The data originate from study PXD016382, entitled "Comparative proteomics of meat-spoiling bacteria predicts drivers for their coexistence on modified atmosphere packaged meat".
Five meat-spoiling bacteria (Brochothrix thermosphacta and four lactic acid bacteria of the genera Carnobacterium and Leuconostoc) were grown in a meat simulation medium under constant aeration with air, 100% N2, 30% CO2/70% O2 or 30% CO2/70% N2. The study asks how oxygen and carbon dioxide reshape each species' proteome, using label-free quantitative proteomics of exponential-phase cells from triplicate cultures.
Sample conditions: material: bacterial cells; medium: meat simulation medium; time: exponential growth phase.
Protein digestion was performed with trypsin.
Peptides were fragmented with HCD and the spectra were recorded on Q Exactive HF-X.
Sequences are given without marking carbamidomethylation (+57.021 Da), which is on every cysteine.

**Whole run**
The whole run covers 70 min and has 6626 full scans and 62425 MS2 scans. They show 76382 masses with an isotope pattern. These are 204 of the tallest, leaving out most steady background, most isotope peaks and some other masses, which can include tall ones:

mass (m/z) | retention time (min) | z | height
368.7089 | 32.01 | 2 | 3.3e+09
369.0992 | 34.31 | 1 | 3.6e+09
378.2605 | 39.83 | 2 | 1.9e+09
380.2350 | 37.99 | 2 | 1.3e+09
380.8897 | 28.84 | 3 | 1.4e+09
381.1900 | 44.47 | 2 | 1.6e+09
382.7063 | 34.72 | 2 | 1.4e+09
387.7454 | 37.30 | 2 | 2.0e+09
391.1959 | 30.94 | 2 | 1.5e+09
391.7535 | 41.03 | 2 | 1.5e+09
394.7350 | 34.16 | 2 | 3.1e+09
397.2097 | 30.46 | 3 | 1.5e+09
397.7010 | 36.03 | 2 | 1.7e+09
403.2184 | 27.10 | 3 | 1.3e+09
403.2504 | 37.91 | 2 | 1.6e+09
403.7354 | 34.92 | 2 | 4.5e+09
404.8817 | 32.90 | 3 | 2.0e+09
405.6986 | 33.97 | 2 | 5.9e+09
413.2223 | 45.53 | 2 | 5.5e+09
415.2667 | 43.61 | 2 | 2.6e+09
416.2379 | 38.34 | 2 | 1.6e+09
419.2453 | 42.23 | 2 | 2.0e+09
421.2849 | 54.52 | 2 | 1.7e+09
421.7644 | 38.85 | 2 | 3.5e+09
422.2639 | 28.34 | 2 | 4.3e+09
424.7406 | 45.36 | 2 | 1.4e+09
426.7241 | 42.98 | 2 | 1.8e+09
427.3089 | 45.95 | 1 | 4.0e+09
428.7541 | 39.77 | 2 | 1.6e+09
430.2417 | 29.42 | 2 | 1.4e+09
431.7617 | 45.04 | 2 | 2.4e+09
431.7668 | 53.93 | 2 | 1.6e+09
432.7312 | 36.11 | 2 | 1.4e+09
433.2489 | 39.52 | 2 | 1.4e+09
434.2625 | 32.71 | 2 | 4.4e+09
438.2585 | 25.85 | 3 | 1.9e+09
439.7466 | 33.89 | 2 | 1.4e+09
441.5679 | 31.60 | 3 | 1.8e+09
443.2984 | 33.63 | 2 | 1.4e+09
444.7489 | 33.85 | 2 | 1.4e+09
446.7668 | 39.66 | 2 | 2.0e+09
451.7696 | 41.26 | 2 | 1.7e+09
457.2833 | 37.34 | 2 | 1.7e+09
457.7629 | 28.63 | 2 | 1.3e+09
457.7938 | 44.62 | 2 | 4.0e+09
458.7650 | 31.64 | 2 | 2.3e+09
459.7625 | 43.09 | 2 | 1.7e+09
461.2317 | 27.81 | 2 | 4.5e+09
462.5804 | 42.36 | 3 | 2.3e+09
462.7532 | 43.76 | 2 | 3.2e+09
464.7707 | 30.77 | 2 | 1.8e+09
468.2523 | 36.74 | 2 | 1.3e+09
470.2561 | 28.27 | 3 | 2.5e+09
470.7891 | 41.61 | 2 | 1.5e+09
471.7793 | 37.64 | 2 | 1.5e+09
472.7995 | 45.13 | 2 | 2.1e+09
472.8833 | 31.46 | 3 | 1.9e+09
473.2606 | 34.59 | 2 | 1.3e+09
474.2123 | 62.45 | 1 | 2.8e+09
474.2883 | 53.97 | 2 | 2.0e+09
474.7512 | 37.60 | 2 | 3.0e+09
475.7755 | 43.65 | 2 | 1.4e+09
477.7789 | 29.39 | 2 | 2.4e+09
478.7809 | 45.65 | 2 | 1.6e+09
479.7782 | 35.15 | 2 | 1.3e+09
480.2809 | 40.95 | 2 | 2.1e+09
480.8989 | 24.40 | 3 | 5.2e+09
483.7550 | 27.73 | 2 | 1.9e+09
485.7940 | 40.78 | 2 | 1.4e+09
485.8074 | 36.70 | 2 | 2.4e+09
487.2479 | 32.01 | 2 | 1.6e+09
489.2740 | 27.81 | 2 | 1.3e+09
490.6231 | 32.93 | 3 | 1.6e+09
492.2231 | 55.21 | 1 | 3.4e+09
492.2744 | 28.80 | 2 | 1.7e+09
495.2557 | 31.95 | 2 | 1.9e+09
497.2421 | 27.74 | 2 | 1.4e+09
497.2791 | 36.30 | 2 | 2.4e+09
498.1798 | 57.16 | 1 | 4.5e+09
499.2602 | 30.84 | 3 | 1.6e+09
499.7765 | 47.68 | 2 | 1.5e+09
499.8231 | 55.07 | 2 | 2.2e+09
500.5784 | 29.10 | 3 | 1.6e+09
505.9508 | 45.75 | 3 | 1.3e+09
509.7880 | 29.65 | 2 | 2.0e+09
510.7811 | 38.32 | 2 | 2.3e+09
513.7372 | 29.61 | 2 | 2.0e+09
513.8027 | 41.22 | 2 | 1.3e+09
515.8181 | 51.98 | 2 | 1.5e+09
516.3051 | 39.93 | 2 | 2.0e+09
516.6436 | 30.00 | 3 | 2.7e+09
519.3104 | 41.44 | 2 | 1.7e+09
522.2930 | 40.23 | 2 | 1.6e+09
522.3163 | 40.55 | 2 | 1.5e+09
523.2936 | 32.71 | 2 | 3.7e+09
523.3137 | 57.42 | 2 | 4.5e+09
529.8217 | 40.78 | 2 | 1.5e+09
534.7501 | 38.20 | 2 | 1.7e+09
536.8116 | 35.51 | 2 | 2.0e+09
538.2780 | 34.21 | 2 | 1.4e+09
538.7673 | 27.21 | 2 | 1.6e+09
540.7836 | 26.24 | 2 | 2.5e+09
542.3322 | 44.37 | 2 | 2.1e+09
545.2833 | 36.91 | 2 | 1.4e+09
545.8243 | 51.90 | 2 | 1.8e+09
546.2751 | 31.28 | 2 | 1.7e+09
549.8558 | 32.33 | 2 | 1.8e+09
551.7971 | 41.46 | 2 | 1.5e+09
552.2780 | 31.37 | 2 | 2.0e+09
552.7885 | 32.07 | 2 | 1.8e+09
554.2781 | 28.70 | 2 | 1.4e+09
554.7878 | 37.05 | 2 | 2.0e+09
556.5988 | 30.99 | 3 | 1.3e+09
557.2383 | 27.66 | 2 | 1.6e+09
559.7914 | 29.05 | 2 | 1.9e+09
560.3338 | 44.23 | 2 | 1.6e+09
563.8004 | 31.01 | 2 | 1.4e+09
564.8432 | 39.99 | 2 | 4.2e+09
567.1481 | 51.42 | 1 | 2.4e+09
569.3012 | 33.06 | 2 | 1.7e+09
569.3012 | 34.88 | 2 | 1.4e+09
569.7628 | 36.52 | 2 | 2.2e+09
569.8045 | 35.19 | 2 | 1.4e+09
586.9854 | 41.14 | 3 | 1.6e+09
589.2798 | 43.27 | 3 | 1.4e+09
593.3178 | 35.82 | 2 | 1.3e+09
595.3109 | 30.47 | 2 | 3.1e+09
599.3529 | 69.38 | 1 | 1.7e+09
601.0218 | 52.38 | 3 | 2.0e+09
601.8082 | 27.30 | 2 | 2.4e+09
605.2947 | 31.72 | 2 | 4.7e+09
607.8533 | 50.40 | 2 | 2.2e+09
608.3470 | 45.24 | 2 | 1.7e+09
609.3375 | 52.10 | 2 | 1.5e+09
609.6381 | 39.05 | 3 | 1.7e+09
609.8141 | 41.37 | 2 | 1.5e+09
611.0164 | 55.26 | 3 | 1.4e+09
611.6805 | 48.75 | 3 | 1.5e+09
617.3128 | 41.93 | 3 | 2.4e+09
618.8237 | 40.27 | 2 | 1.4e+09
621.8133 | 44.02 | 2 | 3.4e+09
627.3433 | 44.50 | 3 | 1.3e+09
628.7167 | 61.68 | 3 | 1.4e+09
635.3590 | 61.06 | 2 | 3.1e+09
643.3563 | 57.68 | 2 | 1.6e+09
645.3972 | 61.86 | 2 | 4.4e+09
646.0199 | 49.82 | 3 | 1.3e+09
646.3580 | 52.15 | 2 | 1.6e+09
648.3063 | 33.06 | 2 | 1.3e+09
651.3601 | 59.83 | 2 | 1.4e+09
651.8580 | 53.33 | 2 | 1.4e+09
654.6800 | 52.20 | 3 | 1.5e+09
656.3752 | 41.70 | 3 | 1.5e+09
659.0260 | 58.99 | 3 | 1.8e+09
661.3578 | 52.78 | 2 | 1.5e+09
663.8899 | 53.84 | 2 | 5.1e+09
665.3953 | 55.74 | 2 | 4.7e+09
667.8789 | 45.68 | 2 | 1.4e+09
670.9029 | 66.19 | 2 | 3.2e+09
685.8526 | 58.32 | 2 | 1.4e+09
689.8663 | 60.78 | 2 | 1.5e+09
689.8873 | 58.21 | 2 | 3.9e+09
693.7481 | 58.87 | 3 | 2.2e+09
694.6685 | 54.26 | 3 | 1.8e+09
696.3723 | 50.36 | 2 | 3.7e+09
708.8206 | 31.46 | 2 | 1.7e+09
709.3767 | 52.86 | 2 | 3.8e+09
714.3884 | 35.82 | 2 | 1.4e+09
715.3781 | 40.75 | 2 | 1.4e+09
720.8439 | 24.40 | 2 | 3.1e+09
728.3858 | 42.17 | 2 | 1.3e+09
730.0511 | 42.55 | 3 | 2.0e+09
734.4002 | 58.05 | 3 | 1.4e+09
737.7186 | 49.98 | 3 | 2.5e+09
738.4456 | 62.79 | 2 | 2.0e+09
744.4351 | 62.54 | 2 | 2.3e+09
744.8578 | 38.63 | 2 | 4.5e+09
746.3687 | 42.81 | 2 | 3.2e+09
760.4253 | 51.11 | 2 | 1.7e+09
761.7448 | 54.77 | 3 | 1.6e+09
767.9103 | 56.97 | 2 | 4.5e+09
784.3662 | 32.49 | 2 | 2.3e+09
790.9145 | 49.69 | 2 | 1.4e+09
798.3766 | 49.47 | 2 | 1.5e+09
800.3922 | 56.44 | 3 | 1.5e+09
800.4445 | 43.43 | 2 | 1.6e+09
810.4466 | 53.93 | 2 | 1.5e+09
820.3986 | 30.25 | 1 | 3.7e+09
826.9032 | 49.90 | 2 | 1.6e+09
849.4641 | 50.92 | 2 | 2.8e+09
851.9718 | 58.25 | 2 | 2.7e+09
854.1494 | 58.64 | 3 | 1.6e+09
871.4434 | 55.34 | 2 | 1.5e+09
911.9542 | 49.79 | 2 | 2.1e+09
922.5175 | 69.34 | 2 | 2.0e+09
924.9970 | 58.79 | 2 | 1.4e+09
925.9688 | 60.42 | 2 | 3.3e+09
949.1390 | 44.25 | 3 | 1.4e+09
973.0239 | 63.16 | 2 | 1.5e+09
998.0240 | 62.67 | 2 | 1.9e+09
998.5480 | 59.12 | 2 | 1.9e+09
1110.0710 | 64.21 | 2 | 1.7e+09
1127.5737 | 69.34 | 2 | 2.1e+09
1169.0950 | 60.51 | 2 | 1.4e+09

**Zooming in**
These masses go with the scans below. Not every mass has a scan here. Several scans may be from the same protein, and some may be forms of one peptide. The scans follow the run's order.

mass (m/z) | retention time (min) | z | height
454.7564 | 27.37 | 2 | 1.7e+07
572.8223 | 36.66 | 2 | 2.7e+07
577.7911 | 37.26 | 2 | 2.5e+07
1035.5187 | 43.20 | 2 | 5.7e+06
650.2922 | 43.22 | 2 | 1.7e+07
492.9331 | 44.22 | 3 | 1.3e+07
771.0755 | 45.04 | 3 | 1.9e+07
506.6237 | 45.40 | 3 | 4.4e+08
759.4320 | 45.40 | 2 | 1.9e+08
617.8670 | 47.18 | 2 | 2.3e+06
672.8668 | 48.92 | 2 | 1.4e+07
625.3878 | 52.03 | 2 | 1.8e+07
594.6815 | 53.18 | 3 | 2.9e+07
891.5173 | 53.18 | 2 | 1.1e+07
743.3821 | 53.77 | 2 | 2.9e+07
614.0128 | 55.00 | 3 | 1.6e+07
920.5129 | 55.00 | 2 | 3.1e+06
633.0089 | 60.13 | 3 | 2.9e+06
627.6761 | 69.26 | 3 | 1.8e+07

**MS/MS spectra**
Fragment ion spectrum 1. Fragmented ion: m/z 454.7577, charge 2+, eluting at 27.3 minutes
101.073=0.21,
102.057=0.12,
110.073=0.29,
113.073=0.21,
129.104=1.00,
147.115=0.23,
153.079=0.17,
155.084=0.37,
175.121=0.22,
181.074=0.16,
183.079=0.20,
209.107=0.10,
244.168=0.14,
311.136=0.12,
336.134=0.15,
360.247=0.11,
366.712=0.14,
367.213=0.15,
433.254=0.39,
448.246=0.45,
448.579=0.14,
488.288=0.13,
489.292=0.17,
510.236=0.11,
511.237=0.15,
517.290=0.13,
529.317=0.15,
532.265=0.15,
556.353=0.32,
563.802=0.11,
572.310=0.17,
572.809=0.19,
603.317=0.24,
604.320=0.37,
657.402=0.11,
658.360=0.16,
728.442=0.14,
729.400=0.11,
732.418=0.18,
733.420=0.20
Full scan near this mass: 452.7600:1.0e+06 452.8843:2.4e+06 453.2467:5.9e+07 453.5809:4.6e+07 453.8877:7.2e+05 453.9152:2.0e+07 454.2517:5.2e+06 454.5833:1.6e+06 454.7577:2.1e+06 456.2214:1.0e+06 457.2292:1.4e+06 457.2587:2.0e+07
Peaks accounted for: 129.10 [y(1)-H2O], 556.35 [y(6)], 110.07 [imm(H)], 147.12 [y(1)], 153.08 [a(1)], 181.07 [b(1)], 728.44 [y(8)], 657.40 [y(7)]
Peptide: [Carbamyl]-HATPGGVVK (75%); else anything else (25%)
Protein: Large ribosomal subunit protein uL14 (rplN, A0AAW9K0R5), if the peptide is right

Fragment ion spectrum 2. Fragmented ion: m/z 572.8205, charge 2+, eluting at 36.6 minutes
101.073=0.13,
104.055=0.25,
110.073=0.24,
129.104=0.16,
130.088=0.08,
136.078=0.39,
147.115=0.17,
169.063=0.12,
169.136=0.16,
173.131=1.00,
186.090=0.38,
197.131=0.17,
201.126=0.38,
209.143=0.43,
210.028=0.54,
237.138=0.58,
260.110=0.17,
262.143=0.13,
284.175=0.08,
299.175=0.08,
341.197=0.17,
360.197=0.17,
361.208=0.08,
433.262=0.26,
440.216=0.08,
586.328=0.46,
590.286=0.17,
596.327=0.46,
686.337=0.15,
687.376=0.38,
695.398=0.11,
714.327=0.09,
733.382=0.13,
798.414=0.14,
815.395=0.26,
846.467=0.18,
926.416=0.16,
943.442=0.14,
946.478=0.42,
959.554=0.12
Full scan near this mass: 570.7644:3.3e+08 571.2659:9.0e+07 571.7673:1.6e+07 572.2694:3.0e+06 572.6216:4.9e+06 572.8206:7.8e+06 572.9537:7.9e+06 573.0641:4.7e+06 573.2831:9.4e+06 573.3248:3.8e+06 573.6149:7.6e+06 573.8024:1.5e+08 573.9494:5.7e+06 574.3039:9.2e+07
Peaks accounted for: 586.33 [y(5)-H2O], 186.09 [b(2)], 846.47 [y(7)], 147.12 [y(1)], 129.10 [y(1)-H2O], 101.07 [imm(Q)], 733.38 [y(6)], 169.06 [b(2)-NH3], 959.55 [y(8)], 130.09 [y(1)-NH3], 299.18 [b(3)]
Peptide: GQIIEQSIEK (90%)
Protein: non-specific serine/threonine protein kinase (pknB, A0AAW9JYJ3)

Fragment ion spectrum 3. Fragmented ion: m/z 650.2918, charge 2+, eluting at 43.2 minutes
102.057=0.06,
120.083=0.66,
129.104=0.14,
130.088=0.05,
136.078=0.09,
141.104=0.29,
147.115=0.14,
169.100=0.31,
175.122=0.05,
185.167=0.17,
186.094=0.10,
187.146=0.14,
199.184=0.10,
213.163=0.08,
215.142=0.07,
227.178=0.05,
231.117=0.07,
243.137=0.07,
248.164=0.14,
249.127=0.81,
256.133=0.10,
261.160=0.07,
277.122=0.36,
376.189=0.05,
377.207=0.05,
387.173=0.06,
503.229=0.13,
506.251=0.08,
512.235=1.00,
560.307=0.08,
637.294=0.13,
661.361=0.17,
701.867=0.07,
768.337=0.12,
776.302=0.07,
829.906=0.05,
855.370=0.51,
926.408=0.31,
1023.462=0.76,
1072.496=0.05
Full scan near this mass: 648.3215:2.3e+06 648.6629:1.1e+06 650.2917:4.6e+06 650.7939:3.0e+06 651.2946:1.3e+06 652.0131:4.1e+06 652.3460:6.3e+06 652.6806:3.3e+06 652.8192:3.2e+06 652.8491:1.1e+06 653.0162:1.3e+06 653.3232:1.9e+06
Peaks accounted for: 512.24 [y(9)++], 249.13 [a(2)], 1023.46 [y(9)], 120.08 [imm(F)], 855.37 [y(7)], 277.12 [b(2)], 169.10 [int. PA], 926.41 [y(8)], 141.10 [int. PA-CO], 248.16 [y(2)], 129.10 [y(1)-H2O], 147.12 [y(1)], 637.29 [y(5)], 503.23 [y(9)-H2O++], 768.34 [y(6)], 256.13 [int. PAS], 506.25 [y(4)], 102.06 [imm(E)], 387.17 [int. PASM], 130.09 [y(1)-NH3], 377.21 [y(3)]
Peptide: FEPASMMEETK (99%)
Protein: non-specific serine/threonine protein kinase (pknB, A0AAW9JYJ3)

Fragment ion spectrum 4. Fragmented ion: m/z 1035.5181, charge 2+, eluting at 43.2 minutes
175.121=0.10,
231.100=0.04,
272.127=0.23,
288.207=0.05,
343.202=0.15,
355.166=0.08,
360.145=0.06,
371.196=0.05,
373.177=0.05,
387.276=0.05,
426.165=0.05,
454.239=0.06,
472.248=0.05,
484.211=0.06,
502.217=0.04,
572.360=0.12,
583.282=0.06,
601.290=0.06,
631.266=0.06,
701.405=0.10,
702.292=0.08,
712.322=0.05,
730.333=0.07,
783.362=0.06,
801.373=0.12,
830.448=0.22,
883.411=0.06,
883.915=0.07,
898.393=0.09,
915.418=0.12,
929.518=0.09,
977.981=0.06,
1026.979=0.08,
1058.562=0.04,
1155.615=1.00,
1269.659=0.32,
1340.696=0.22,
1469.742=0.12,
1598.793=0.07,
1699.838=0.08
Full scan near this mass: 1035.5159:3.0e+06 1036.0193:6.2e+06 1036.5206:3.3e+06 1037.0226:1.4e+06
Peaks accounted for: 1155.62 [y(10)], 1269.66 [y(11)], 272.13 [b(3)], 830.45 [y(7)], 1340.70 [y(12)], 343.20 [a(4)], 572.36 [y(5)], 1469.74 [y(13)], 801.37 [b(8)], 915.42 [b(9)], 175.12 [y(1)], 701.41 [y(6)], 929.52 [y(8)], 898.39 [b(9)-NH3], 1699.84 [y(15)], 1598.79 [y(14)], 730.33 [b(7)], 454.24 [b(5)-H2O], 601.29 [b(6)], 783.36 [b(8)-H2O], 360.15 [int. TEE], 583.28 [b(6)-H2O], 371.20 [b(4)], 288.21 [y(2)], 373.18 [int. GDVT], 472.25 [b(5)], 387.28 [y(3)], 712.32 [b(7)-H2O], 1058.56 [y(9)], 231.10 [int. TE]
Peptide: VGDVTEEANPEVEEGQVIR (99%)
Protein: non-specific serine/threonine protein kinase (pknB, A0AAW9JYJ3)

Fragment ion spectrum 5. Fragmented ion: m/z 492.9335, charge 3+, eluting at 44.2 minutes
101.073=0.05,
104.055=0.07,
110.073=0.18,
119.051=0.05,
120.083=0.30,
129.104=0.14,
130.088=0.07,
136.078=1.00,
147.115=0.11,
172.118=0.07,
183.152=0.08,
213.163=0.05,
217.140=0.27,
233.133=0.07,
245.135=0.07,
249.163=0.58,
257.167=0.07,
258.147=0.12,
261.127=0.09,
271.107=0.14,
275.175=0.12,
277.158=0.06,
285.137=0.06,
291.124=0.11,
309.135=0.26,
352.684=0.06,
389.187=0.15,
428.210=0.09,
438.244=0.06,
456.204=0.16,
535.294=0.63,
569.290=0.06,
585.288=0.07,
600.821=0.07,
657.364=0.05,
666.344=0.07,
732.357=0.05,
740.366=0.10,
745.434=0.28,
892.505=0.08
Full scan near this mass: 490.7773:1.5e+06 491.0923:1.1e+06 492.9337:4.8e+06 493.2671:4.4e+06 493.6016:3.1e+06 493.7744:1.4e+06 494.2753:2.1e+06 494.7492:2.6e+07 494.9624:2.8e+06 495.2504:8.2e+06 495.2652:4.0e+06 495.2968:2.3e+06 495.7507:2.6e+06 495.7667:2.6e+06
Peaks accounted for: 136.08 [imm(Y)], 535.29 [y(4)], 249.16 [a(2)], 120.08 [imm(F)], 745.43 [y(6)], 309.14 [int. GNH], 110.07 [imm(H)], 456.20 [int. GNHF], 389.19 [int. PYQ], 129.10 [y(1)-H2O], 258.15 [y(2)-NH3], 275.18 [y(2)], 147.12 [y(1)], 261.13 [int. PY], 892.51 [y(7)], 585.29 [b(5)], 257.17 [y(2)-H2O], 600.82 [y(10)++], 233.13 [int. PY-CO], 130.09 [y(1)-NH3], 277.16 [b(2)], 285.14 [int. HF], 438.24 [y(7)-NH3++], 732.36 [b(6)], 101.07 [imm(Q)], 657.36 [y(11)++]
Peptide: YIGNHFPIPYQK (99%)
Protein: non-specific serine/threonine protein kinase (pknB, A0AAW9JYJ3)

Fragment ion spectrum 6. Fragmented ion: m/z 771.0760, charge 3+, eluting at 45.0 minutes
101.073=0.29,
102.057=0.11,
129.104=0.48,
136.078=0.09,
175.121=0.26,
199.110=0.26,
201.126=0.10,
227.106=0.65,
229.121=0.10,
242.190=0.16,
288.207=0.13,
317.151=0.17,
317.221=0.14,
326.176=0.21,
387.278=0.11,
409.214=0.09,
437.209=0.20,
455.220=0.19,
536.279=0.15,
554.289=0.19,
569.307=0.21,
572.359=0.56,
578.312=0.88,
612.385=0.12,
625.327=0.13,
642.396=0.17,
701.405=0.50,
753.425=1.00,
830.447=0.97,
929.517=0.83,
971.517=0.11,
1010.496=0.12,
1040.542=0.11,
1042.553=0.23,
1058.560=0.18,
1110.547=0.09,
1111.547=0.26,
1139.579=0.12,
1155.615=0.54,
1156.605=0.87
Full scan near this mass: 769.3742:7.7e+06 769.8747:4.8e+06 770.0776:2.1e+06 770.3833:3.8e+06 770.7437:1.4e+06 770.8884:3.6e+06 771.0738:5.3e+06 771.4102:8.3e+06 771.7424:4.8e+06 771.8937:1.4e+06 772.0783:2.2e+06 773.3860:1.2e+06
Against scan 4, the neutral mass is about 241.18 Da heavier. The peaks in common include scan 4's y(2), y(3), y(5), y(6), y(7), y(8), y(9) and y(10). Shifted by that mass: scan 4's b(4) to 612.39 (b(6) here), b(7) to 971.52 (b(9) here), b(8) to 1042.55 (b(10) here), b(9) to 1156.61 (b(11) here).
Peaks accounted for: 830.45 [y(7)], 578.31 [y(10)++], 1156.61 [b(11)], 929.52 [y(8)], 227.11 [int. PE], 572.36 [y(5)], 1155.62 [y(10)], 701.41 [y(6)], 101.07 [imm(Q)], 175.12 [y(1)], 199.11 [int. PE-CO], 1042.55 [b(10)], 326.18 [int. PEV], 569.31 [y(10)-H2O++], 455.22 [int. PEVE], 1058.56 [y(9)], 242.19 [b(2)], 288.21 [y(2)], 1139.58 [b(11)-NH3], 612.39 [b(6)], 971.52 [b(9)], 102.06 [imm(E)], 387.28 [y(3)], 1040.54 [y(9)-H2O], 229.12 [int. EV], 201.13 [int. VT]
Peptide: LKVGDVTEEANPEVEEGQVIR (99%)
Protein: non-specific serine/threonine protein kinase (pknB, A0AAW9JYJ3)

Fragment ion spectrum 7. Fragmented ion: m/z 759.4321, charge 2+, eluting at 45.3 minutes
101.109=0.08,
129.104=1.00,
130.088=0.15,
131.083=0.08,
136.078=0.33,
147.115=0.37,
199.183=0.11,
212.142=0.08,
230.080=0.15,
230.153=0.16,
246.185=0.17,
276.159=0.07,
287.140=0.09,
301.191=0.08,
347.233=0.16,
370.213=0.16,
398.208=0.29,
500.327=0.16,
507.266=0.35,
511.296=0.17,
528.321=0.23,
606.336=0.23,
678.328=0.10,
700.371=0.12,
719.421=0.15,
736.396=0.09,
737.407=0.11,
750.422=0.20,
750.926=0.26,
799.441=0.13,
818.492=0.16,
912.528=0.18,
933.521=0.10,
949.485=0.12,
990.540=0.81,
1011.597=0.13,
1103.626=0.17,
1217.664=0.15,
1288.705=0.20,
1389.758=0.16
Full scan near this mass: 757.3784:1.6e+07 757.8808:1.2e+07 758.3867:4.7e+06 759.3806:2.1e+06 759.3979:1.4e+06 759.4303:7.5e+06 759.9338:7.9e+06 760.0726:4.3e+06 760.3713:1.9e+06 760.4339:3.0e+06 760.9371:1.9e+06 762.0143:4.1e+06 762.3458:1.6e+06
Peaks accounted for: 129.10 [y(1)-H2O], 990.54 [y(9)], 147.12 [y(1)], 507.27 [y(4)], 398.21 [b(4)-NH3], 750.93 [parent-H2O++ 13C], 528.32 [b(5)], 606.34 [y(5)], 1288.71 [y(12)], 750.42 [parent-H2O++], 912.53 [b(9)], 246.19 [y(2)], 1103.63 [y(10)], 511.30 [b(5)-NH3], 347.23 [y(3)], 1389.76 [y(13)], 230.15 [b(2)], 818.49 [y(7)], 500.33 [a(5)], 130.09 [y(1)-NH3], 1217.66 [y(11)], 719.42 [y(6)], 1011.60 [b(10)], 799.44 [b(8)], 700.37 [b(7)], 933.52 [y(8)], 287.14 [int. TAN], 301.19 [b(3)], 212.14 [b(2)-H2O], 101.11 [a(1)]
Peptide: KTANIGDVIVCTVK (99%)
Protein: Large ribosomal subunit protein uL14 (rplN, A0AAW9K0R5)

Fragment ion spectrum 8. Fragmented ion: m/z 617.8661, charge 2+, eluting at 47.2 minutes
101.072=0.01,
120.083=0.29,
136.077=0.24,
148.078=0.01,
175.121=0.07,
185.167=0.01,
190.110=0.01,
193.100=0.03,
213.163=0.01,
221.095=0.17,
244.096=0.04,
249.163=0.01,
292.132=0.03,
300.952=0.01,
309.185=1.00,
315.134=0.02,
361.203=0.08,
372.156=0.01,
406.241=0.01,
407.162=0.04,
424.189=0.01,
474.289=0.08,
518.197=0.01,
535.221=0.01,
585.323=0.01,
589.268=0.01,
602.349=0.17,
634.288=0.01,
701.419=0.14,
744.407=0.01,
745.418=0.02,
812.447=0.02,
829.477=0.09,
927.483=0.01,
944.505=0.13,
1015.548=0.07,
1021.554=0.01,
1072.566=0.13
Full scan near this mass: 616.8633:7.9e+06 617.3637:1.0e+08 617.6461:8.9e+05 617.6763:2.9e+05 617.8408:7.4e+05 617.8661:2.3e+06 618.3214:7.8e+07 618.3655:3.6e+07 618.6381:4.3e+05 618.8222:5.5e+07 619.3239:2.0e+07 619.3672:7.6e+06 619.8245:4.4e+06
Peaks accounted for: none made
Peptide: none found

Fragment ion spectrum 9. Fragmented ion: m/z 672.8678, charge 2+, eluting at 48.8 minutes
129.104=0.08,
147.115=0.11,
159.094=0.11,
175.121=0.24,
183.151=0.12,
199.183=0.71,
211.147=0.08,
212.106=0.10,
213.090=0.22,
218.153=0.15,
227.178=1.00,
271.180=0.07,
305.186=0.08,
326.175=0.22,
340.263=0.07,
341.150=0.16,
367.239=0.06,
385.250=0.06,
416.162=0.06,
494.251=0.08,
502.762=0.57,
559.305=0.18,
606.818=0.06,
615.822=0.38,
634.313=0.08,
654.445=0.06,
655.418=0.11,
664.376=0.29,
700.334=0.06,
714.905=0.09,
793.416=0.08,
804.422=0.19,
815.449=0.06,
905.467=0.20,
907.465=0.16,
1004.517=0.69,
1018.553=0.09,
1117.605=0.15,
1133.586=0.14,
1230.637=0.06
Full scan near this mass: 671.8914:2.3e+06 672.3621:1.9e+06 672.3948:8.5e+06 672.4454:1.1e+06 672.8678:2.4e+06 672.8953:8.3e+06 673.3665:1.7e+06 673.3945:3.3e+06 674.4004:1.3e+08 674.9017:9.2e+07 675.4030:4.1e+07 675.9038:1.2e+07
Peaks accounted for: 615.82 [y(12)++], 326.18 [b(3)], 905.47 [y(9)], 804.42 [y(8)], 218.15 [y(2)], 1133.59 [y(11)], 183.15 [a(2)], 147.12 [y(1)], 1018.55 [y(10)], 211.15 [b(2)], 634.31 [y(6)], 129.10 [y(1)-H2O], 1230.64 [y(12)], 606.82 [y(12)-H2O++], 385.25 [int. LTGL]
Peptide: IPDLTGLSEAEAK with an M+1 precursor (99%)
Protein: non-specific serine/threonine protein kinase (pknB, A0AAW9JYJ3)

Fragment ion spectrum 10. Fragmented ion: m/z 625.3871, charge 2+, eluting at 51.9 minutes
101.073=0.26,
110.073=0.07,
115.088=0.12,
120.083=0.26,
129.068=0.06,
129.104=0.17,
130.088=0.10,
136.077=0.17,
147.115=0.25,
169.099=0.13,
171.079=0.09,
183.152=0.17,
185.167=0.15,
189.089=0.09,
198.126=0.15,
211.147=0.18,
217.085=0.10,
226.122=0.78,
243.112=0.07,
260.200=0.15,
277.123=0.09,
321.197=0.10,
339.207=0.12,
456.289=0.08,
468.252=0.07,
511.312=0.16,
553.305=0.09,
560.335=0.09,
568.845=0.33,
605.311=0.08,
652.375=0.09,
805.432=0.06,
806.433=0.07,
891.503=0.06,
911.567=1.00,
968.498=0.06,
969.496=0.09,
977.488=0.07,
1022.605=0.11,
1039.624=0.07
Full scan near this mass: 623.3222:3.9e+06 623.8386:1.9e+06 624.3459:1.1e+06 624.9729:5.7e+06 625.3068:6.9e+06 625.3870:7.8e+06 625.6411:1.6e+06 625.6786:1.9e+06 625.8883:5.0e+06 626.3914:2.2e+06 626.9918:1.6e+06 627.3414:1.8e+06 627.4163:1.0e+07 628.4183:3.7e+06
Peaks accounted for: 911.57 [y(8)], 226.12 [int. PQ], 568.85 [y(10)++], 101.07 [imm(Q)], 147.12 [y(1)], 211.15 [b(2)], 129.10 [y(1)-H2O], 183.15 [a(2)], 511.31 [y(9)-H2O++], 198.13 [int. PQ-CO], 260.20 [y(2)], 339.21 [b(3)], 1022.61 [y(9)-NH3], 130.09 [y(1)-NH3], 321.20 [b(3)-H2O], 652.38 [int. PLENVV], 560.34 [y(10)-NH3++], 553.31 [int. PLENV], 456.29 [y(8)++], 1039.62 [y(9)], 891.50 [b(8)]
Peptide: IPQPLENVVLK (99%)
Protein: non-specific serine/threonine protein kinase (pknB, A0AAW9JYJ3)
Likely co-fragmented peptide: TDNQGLFEYSLHSFSK [z=3] - 217.09 [b(2)], 468.25 [y(4)], 605.31 [y(5)], 805.43 [y(7)], 968.50 [y(8)]

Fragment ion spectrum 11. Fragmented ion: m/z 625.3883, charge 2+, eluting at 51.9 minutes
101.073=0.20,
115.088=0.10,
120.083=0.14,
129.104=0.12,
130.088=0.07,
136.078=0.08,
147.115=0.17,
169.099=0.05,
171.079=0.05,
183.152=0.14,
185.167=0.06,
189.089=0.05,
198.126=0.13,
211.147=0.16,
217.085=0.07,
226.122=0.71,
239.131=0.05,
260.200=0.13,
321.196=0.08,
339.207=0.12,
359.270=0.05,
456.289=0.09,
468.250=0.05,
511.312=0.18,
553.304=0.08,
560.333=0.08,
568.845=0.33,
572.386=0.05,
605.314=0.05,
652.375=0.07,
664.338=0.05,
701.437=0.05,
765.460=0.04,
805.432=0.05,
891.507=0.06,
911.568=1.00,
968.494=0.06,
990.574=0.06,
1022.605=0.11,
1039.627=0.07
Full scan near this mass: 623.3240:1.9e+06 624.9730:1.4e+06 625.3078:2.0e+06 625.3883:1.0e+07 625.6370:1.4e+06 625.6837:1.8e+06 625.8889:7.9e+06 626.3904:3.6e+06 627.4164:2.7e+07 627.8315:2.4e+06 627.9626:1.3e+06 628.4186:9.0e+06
The same precursor as scan 10 and at about the same time. The peaks in common include scan 10's b(3), b(8), y(1), y(2), y(8), y(8)++, y(9) and y(10)++.
Peaks accounted for: 911.57 [y(8)], 226.12 [int. PQ], 568.85 [y(10)++], 101.07 [imm(Q)], 511.31 [y(9)-H2O++], 147.12 [y(1)], 211.15 [b(2)], 183.15 [a(2)], 260.20 [y(2)], 198.13 [int. PQ-CO], 129.10 [y(1)-H2O], 339.21 [b(3)], 1022.61 [y(9)-NH3], 456.29 [y(8)++], 560.33 [y(10)-NH3++], 321.20 [b(3)-H2O], 553.30 [int. PLENV], 1039.63 [y(9)], 130.09 [y(1)-NH3], 652.38 [int. PLENVV], 891.51 [b(8)], 990.57 [b(9)], 572.39 [y(5)], 359.27 [y(3)]
Peptide: IPQPLENVVLK (99%)
Protein: non-specific serine/threonine protein kinase (pknB, A0AAW9JYJ3)
Likely co-fragmented peptide: TDNQGLFEYSLHSFSK [z=3] - 217.09 [b(2)], 468.25 [y(4)], 605.31 [y(5)], 805.43 [y(7)], 968.49 [y(8)]

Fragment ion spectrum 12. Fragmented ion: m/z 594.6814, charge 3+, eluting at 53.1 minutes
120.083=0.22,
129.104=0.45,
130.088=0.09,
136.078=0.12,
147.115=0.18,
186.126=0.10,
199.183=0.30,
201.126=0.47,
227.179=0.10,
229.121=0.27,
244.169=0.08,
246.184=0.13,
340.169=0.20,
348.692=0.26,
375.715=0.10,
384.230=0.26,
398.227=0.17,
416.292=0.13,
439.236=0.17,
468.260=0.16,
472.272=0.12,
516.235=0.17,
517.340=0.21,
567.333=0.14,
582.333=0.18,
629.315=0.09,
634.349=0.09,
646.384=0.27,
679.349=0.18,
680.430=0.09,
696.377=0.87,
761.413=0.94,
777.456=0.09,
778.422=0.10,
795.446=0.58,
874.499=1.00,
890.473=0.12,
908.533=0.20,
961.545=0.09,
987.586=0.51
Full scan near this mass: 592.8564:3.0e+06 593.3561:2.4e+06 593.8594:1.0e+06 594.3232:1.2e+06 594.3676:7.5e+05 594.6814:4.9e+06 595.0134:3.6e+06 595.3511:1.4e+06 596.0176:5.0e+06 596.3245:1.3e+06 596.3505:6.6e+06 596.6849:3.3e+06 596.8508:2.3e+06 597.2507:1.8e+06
Peaks accounted for: 874.50 [y(8)], 761.41 [y(7)], 696.38 [b(6)], 795.45 [b(7)], 987.59 [y(9)], 201.13 [a(2)], 129.10 [y(1)-H2O], 199.18 [int. LI-CO], 646.38 [y(6)], 229.12 [b(2)], 348.69 [b(6)++], 517.34 [y(5)], 908.53 [b(8)], 582.33 [b(5)], 147.12 [y(1)], 679.35 [b(6)-NH3], 398.23 [b(7)++], 439.24 [int. PQNV], 468.26 [int. KPQN], 416.29 [y(4)], 246.18 [y(2)], 778.42 [b(7)-NH3], 227.18 [int. LI], 777.46 [y(14)++], 130.09 [y(1)-NH3]
Peptide: DLKPQNVLIDETGLVK (99%)
Protein: non-specific serine/threonine protein kinase (pknB, A0AAW9JYJ3)

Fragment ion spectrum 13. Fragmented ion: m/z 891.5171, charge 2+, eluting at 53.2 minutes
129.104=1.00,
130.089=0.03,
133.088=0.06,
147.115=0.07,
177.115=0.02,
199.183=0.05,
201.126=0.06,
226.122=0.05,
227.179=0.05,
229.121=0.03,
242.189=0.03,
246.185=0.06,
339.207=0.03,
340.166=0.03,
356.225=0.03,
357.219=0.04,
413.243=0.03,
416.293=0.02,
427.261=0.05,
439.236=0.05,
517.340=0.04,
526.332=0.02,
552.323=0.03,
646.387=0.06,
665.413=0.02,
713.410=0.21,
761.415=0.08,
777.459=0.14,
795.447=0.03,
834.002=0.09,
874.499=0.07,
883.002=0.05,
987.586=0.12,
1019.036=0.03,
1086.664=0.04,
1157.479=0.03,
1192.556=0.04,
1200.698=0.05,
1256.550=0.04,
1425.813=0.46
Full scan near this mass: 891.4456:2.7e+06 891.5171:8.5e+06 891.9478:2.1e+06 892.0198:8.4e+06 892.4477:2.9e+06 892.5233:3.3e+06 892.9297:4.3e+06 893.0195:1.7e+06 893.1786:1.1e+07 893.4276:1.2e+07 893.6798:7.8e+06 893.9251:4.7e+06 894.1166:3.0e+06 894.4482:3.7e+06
The same neutral mass as scan 12, at another charge and at about the same time. Recurring here: that scan's y(2), y(4), y(5), y(6), y(7), y(8), y(9) and y(14)++.
Peaks accounted for: 129.10 [y(1)-H2O], 1425.81 [y(13)], 713.41 [y(13)++], 777.46 [y(14)++], 987.59 [y(9)], 834.00 [y(15)++], 761.42 [y(7)], 147.12 [y(1)], 874.50 [y(8)], 201.13 [a(2)], 646.39 [y(6)], 246.19 [y(2)], 1200.70 [y(11)], 439.24 [int. PQNV], 226.12 [int. PQ], 227.18 [int. LI], 883.00 [parent-NH3++], 199.18 [int. LI-CO], 517.34 [y(5)], 357.22 [b(3)], 1086.66 [y(10)], 339.21 [b(3)-H2O], 795.45 [b(7)], 340.17 [int. PQN], 130.09 [y(1)-NH3], 242.19 [int. LK], 229.12 [b(2)], 552.32 [int. PQNVL], 416.29 [y(4)]
Peptide: DLKPQNVLIDETGLVK (99%)
Protein: non-specific serine/threonine protein kinase (pknB, A0AAW9JYJ3)

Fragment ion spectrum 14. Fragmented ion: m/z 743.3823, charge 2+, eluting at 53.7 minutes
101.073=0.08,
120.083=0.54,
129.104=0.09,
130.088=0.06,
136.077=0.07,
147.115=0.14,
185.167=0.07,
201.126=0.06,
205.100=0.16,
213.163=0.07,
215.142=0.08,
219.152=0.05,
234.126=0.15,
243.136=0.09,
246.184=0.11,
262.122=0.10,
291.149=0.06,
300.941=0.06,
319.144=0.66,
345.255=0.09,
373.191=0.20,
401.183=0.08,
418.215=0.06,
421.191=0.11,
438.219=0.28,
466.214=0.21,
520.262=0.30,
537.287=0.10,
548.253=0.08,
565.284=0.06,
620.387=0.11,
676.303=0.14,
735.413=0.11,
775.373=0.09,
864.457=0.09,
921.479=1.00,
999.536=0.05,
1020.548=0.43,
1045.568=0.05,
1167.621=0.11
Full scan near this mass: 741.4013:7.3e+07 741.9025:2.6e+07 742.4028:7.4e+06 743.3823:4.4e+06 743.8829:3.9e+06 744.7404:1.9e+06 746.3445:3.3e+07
Peaks accounted for: 921.48 [y(8)], 319.14 [b(3)], 120.08 [imm(F)], 1020.55 [y(9)], 438.22 [a(4)], 466.21 [b(4)], 205.10 [b(2)], 234.13 [int. NF-CO], 147.12 [y(1)], 1167.62 [y(10)], 620.39 [y(5)], 246.18 [y(2)], 735.41 [y(6)], 537.29 [a(5)], 262.12 [int. NF], 129.10 [y(1)-H2O], 864.46 [y(7)], 345.26 [y(3)], 548.25 [b(5)-NH3], 101.07 [imm(Q)], 130.09 [y(1)-NH3], 291.15 [a(3)], 418.22 [int. GNFV], 565.28 [b(5)]
Peptide: FGNFVGEDFQVVK (99%)
Protein: non-specific serine/threonine protein kinase (pknB, A0AAW9JYJ3)

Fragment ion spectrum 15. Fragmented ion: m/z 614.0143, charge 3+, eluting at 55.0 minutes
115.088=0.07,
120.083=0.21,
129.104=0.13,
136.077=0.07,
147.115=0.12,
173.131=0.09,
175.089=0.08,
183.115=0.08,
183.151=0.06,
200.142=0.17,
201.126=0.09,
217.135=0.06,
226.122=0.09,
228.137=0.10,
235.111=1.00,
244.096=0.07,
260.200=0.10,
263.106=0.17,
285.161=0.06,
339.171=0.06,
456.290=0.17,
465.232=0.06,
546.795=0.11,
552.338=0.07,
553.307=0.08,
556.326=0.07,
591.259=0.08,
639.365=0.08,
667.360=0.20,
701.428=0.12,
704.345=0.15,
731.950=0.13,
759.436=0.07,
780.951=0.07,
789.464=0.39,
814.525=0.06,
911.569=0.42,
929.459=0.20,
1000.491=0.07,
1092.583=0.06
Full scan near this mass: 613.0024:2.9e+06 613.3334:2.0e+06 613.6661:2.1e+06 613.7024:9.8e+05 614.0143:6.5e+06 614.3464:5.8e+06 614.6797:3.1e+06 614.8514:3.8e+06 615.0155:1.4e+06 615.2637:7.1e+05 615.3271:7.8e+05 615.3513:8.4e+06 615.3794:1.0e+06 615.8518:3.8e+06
Compared with scan 11, this peptide measures about 590.26 Da heavier. Recurring here: that scan's y(1), y(2), y(8) and y(8)++. Moved by the same mass: that scan's b(3) to 929.46 (b(8) here).
Peaks accounted for: 235.11 [a(2)], 911.57 [y(8)], 789.46 [y(14)++], 120.08 [imm(F)], 929.46 [b(8)], 263.11 [b(2)], 456.29 [y(8)++], 704.35 [b(6)], 129.10 [y(1)-H2O], 731.95 [y(13)++], 147.12 [y(1)], 701.43 [y(6)], 260.20 [y(2)], 226.12 [int. PQ], 553.31 [int. PLENV], 591.26 [b(5)], 244.10 [int. EN], 780.95 [y(14)-NH3++], 465.23 [b(8)++]
Peptide: DFDGRIPQPLENVVLK (99%)
Protein: non-specific serine/threonine protein kinase (pknB, A0AAW9JYJ3)

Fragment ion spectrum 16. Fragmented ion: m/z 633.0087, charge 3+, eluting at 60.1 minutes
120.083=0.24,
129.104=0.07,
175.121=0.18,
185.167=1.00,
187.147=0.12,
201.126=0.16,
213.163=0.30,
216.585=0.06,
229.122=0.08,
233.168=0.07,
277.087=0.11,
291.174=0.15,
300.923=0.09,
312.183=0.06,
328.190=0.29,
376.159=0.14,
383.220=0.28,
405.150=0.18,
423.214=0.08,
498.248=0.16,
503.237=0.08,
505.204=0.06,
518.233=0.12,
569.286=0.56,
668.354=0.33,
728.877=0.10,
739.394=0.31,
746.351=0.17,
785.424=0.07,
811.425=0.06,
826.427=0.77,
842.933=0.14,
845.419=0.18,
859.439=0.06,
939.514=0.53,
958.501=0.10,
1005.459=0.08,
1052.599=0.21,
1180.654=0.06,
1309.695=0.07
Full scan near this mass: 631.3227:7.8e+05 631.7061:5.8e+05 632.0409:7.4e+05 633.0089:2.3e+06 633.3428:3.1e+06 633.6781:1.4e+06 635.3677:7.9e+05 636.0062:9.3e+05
Peaks accounted for: 185.17 [a(2)], 826.43 [y(8)], 569.29 [y(5)], 939.51 [y(9)], 668.35 [y(6)], 739.39 [y(7)], 213.16 [b(2)], 328.19 [b(3)], 383.22 [y(3)], 1052.60 [y(10)], 845.42 [b(7)], 175.12 [y(1)], 405.15 [int. M[Oxidation]EQ], 201.13 [int. LS], 498.25 [y(4)], 842.93 [y(15)++], 376.16 [int. DIM[Oxidation]], 518.23 [int. IM[Oxidation]EQ], 277.09 [int. M[Oxidation]E], 728.88 [y(13)++], 958.50 [b(8)], 229.12 [int. ID], 1309.70 [y(12)], 1180.65 [y(11)], 505.20 [int. DIM[Oxidation]E], 312.18 [y(2)]
Peptide: VIDIM[Oxidation]EQILSAVADAHR (99%)
Protein: non-specific serine/threonine protein kinase (pknB, A0AAW9JYJ3)

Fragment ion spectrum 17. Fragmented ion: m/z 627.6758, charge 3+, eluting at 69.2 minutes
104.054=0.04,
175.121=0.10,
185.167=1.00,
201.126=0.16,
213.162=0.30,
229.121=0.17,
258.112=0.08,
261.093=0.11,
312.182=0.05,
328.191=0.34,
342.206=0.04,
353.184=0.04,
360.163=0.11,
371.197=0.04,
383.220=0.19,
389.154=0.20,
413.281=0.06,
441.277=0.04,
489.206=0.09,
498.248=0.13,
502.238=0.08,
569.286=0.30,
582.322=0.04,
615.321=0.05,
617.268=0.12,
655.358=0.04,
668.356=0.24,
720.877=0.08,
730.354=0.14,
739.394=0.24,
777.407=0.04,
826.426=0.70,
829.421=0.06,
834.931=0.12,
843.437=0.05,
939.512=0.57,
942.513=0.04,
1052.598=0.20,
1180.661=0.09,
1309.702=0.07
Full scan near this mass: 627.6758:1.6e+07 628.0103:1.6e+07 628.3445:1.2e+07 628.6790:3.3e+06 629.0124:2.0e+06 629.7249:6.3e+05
Against scan 16, the neutral mass is about 16.00 Da lighter. The peaks in common include that scan's y(5), y(6), y(7), y(8), y(9), y(10), y(11) and y(12). Shifted by that mass, divided by the ion's charge: scan 16's b(7) to 829.42, b(8) to 942.51, y(13)++ to 720.88, y(15)++ to 834.93.
Peaks accounted for: 185.17 [a(2)], 826.43 [y(8)], 939.51 [y(9)], 328.19 [b(3)], 569.29 [y(5)], 213.16 [b(2)], 668.36 [y(6)], 739.39 [y(7)], 389.15 [int. MEQ], 1052.60 [y(10)], 383.22 [y(3)], 229.12 [int. ID], 201.13 [int. LS], 498.25 [y(4)], 834.93 [y(15)++], 360.16 [int. DIM], 261.09 [int. ME], 175.12 [y(1)], 1180.66 [y(11)], 489.21 [int. DIME], 502.24 [int. IMEQ], 258.11 [int. EQ], 720.88 [y(13)++], 1309.70 [y(12)], 829.42 [b(7)], 413.28 [a(4)], 312.18 [y(2)], 655.36 [y(12)++], 942.51 [b(8)], 371.20 [int. EQI], 441.28 [b(4)], 104.05 [imm(M)], 342.21 [int. IDI], 582.32 [y(11)-NH3++], 353.18 [int. EQI-H2O]
Peptide: VIDIMEQILSAVADAHR (99%)
Protein: non-specific serine/threonine protein kinase (pknB, A0AAW9JYJ3)

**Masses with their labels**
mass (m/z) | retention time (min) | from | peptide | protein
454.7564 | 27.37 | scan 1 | [Carbamyl]-HATPGGVVK (uncertain) | rplN, if the peptide is right
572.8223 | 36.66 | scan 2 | GQIIEQSIEK | pknB
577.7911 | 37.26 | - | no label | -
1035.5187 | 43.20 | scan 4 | VGDVTEEANPEVEEGQVIR | pknB
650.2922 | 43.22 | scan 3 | FEPASMMEETK | pknB
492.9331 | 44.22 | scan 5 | YIGNHFPIPYQK | pknB
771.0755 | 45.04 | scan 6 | LKVGDVTEEANPEVEEGQVIR | pknB
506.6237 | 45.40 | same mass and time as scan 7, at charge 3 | KTANIGDVIVCTVK | rplN
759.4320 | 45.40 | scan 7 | KTANIGDVIVCTVK | rplN
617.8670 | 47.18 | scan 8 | no label | -
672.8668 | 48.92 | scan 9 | IPDLTGLSEAEAK with an M+1 precursor | pknB
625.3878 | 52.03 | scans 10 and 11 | IPQPLENVVLK | pknB
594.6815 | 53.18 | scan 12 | DLKPQNVLIDETGLVK | pknB
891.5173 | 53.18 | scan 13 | DLKPQNVLIDETGLVK | pknB
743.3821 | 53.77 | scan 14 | FGNFVGEDFQVVK | pknB
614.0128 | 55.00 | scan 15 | DFDGRIPQPLENVVLK | pknB
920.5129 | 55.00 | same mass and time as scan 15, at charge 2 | DFDGRIPQPLENVVLK | pknB
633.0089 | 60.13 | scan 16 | VIDIM[Oxidation]EQILSAVADAHR | pknB
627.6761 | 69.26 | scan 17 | VIDIMEQILSAVADAHR | pknB

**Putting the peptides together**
- Scans 2, 3, 4, 5, 6, 9, 10, 11, 12, 13, 14, 15, 16 and 17: 11 peptides of non-specific serine/threonine protein kinase (pknB, A0AAW9JYJ3). These scans cover residues 99-127, 134-149, 232-247, 281-291, 361-373, 381-401, 429-441 and 465-474 of its 674 residues.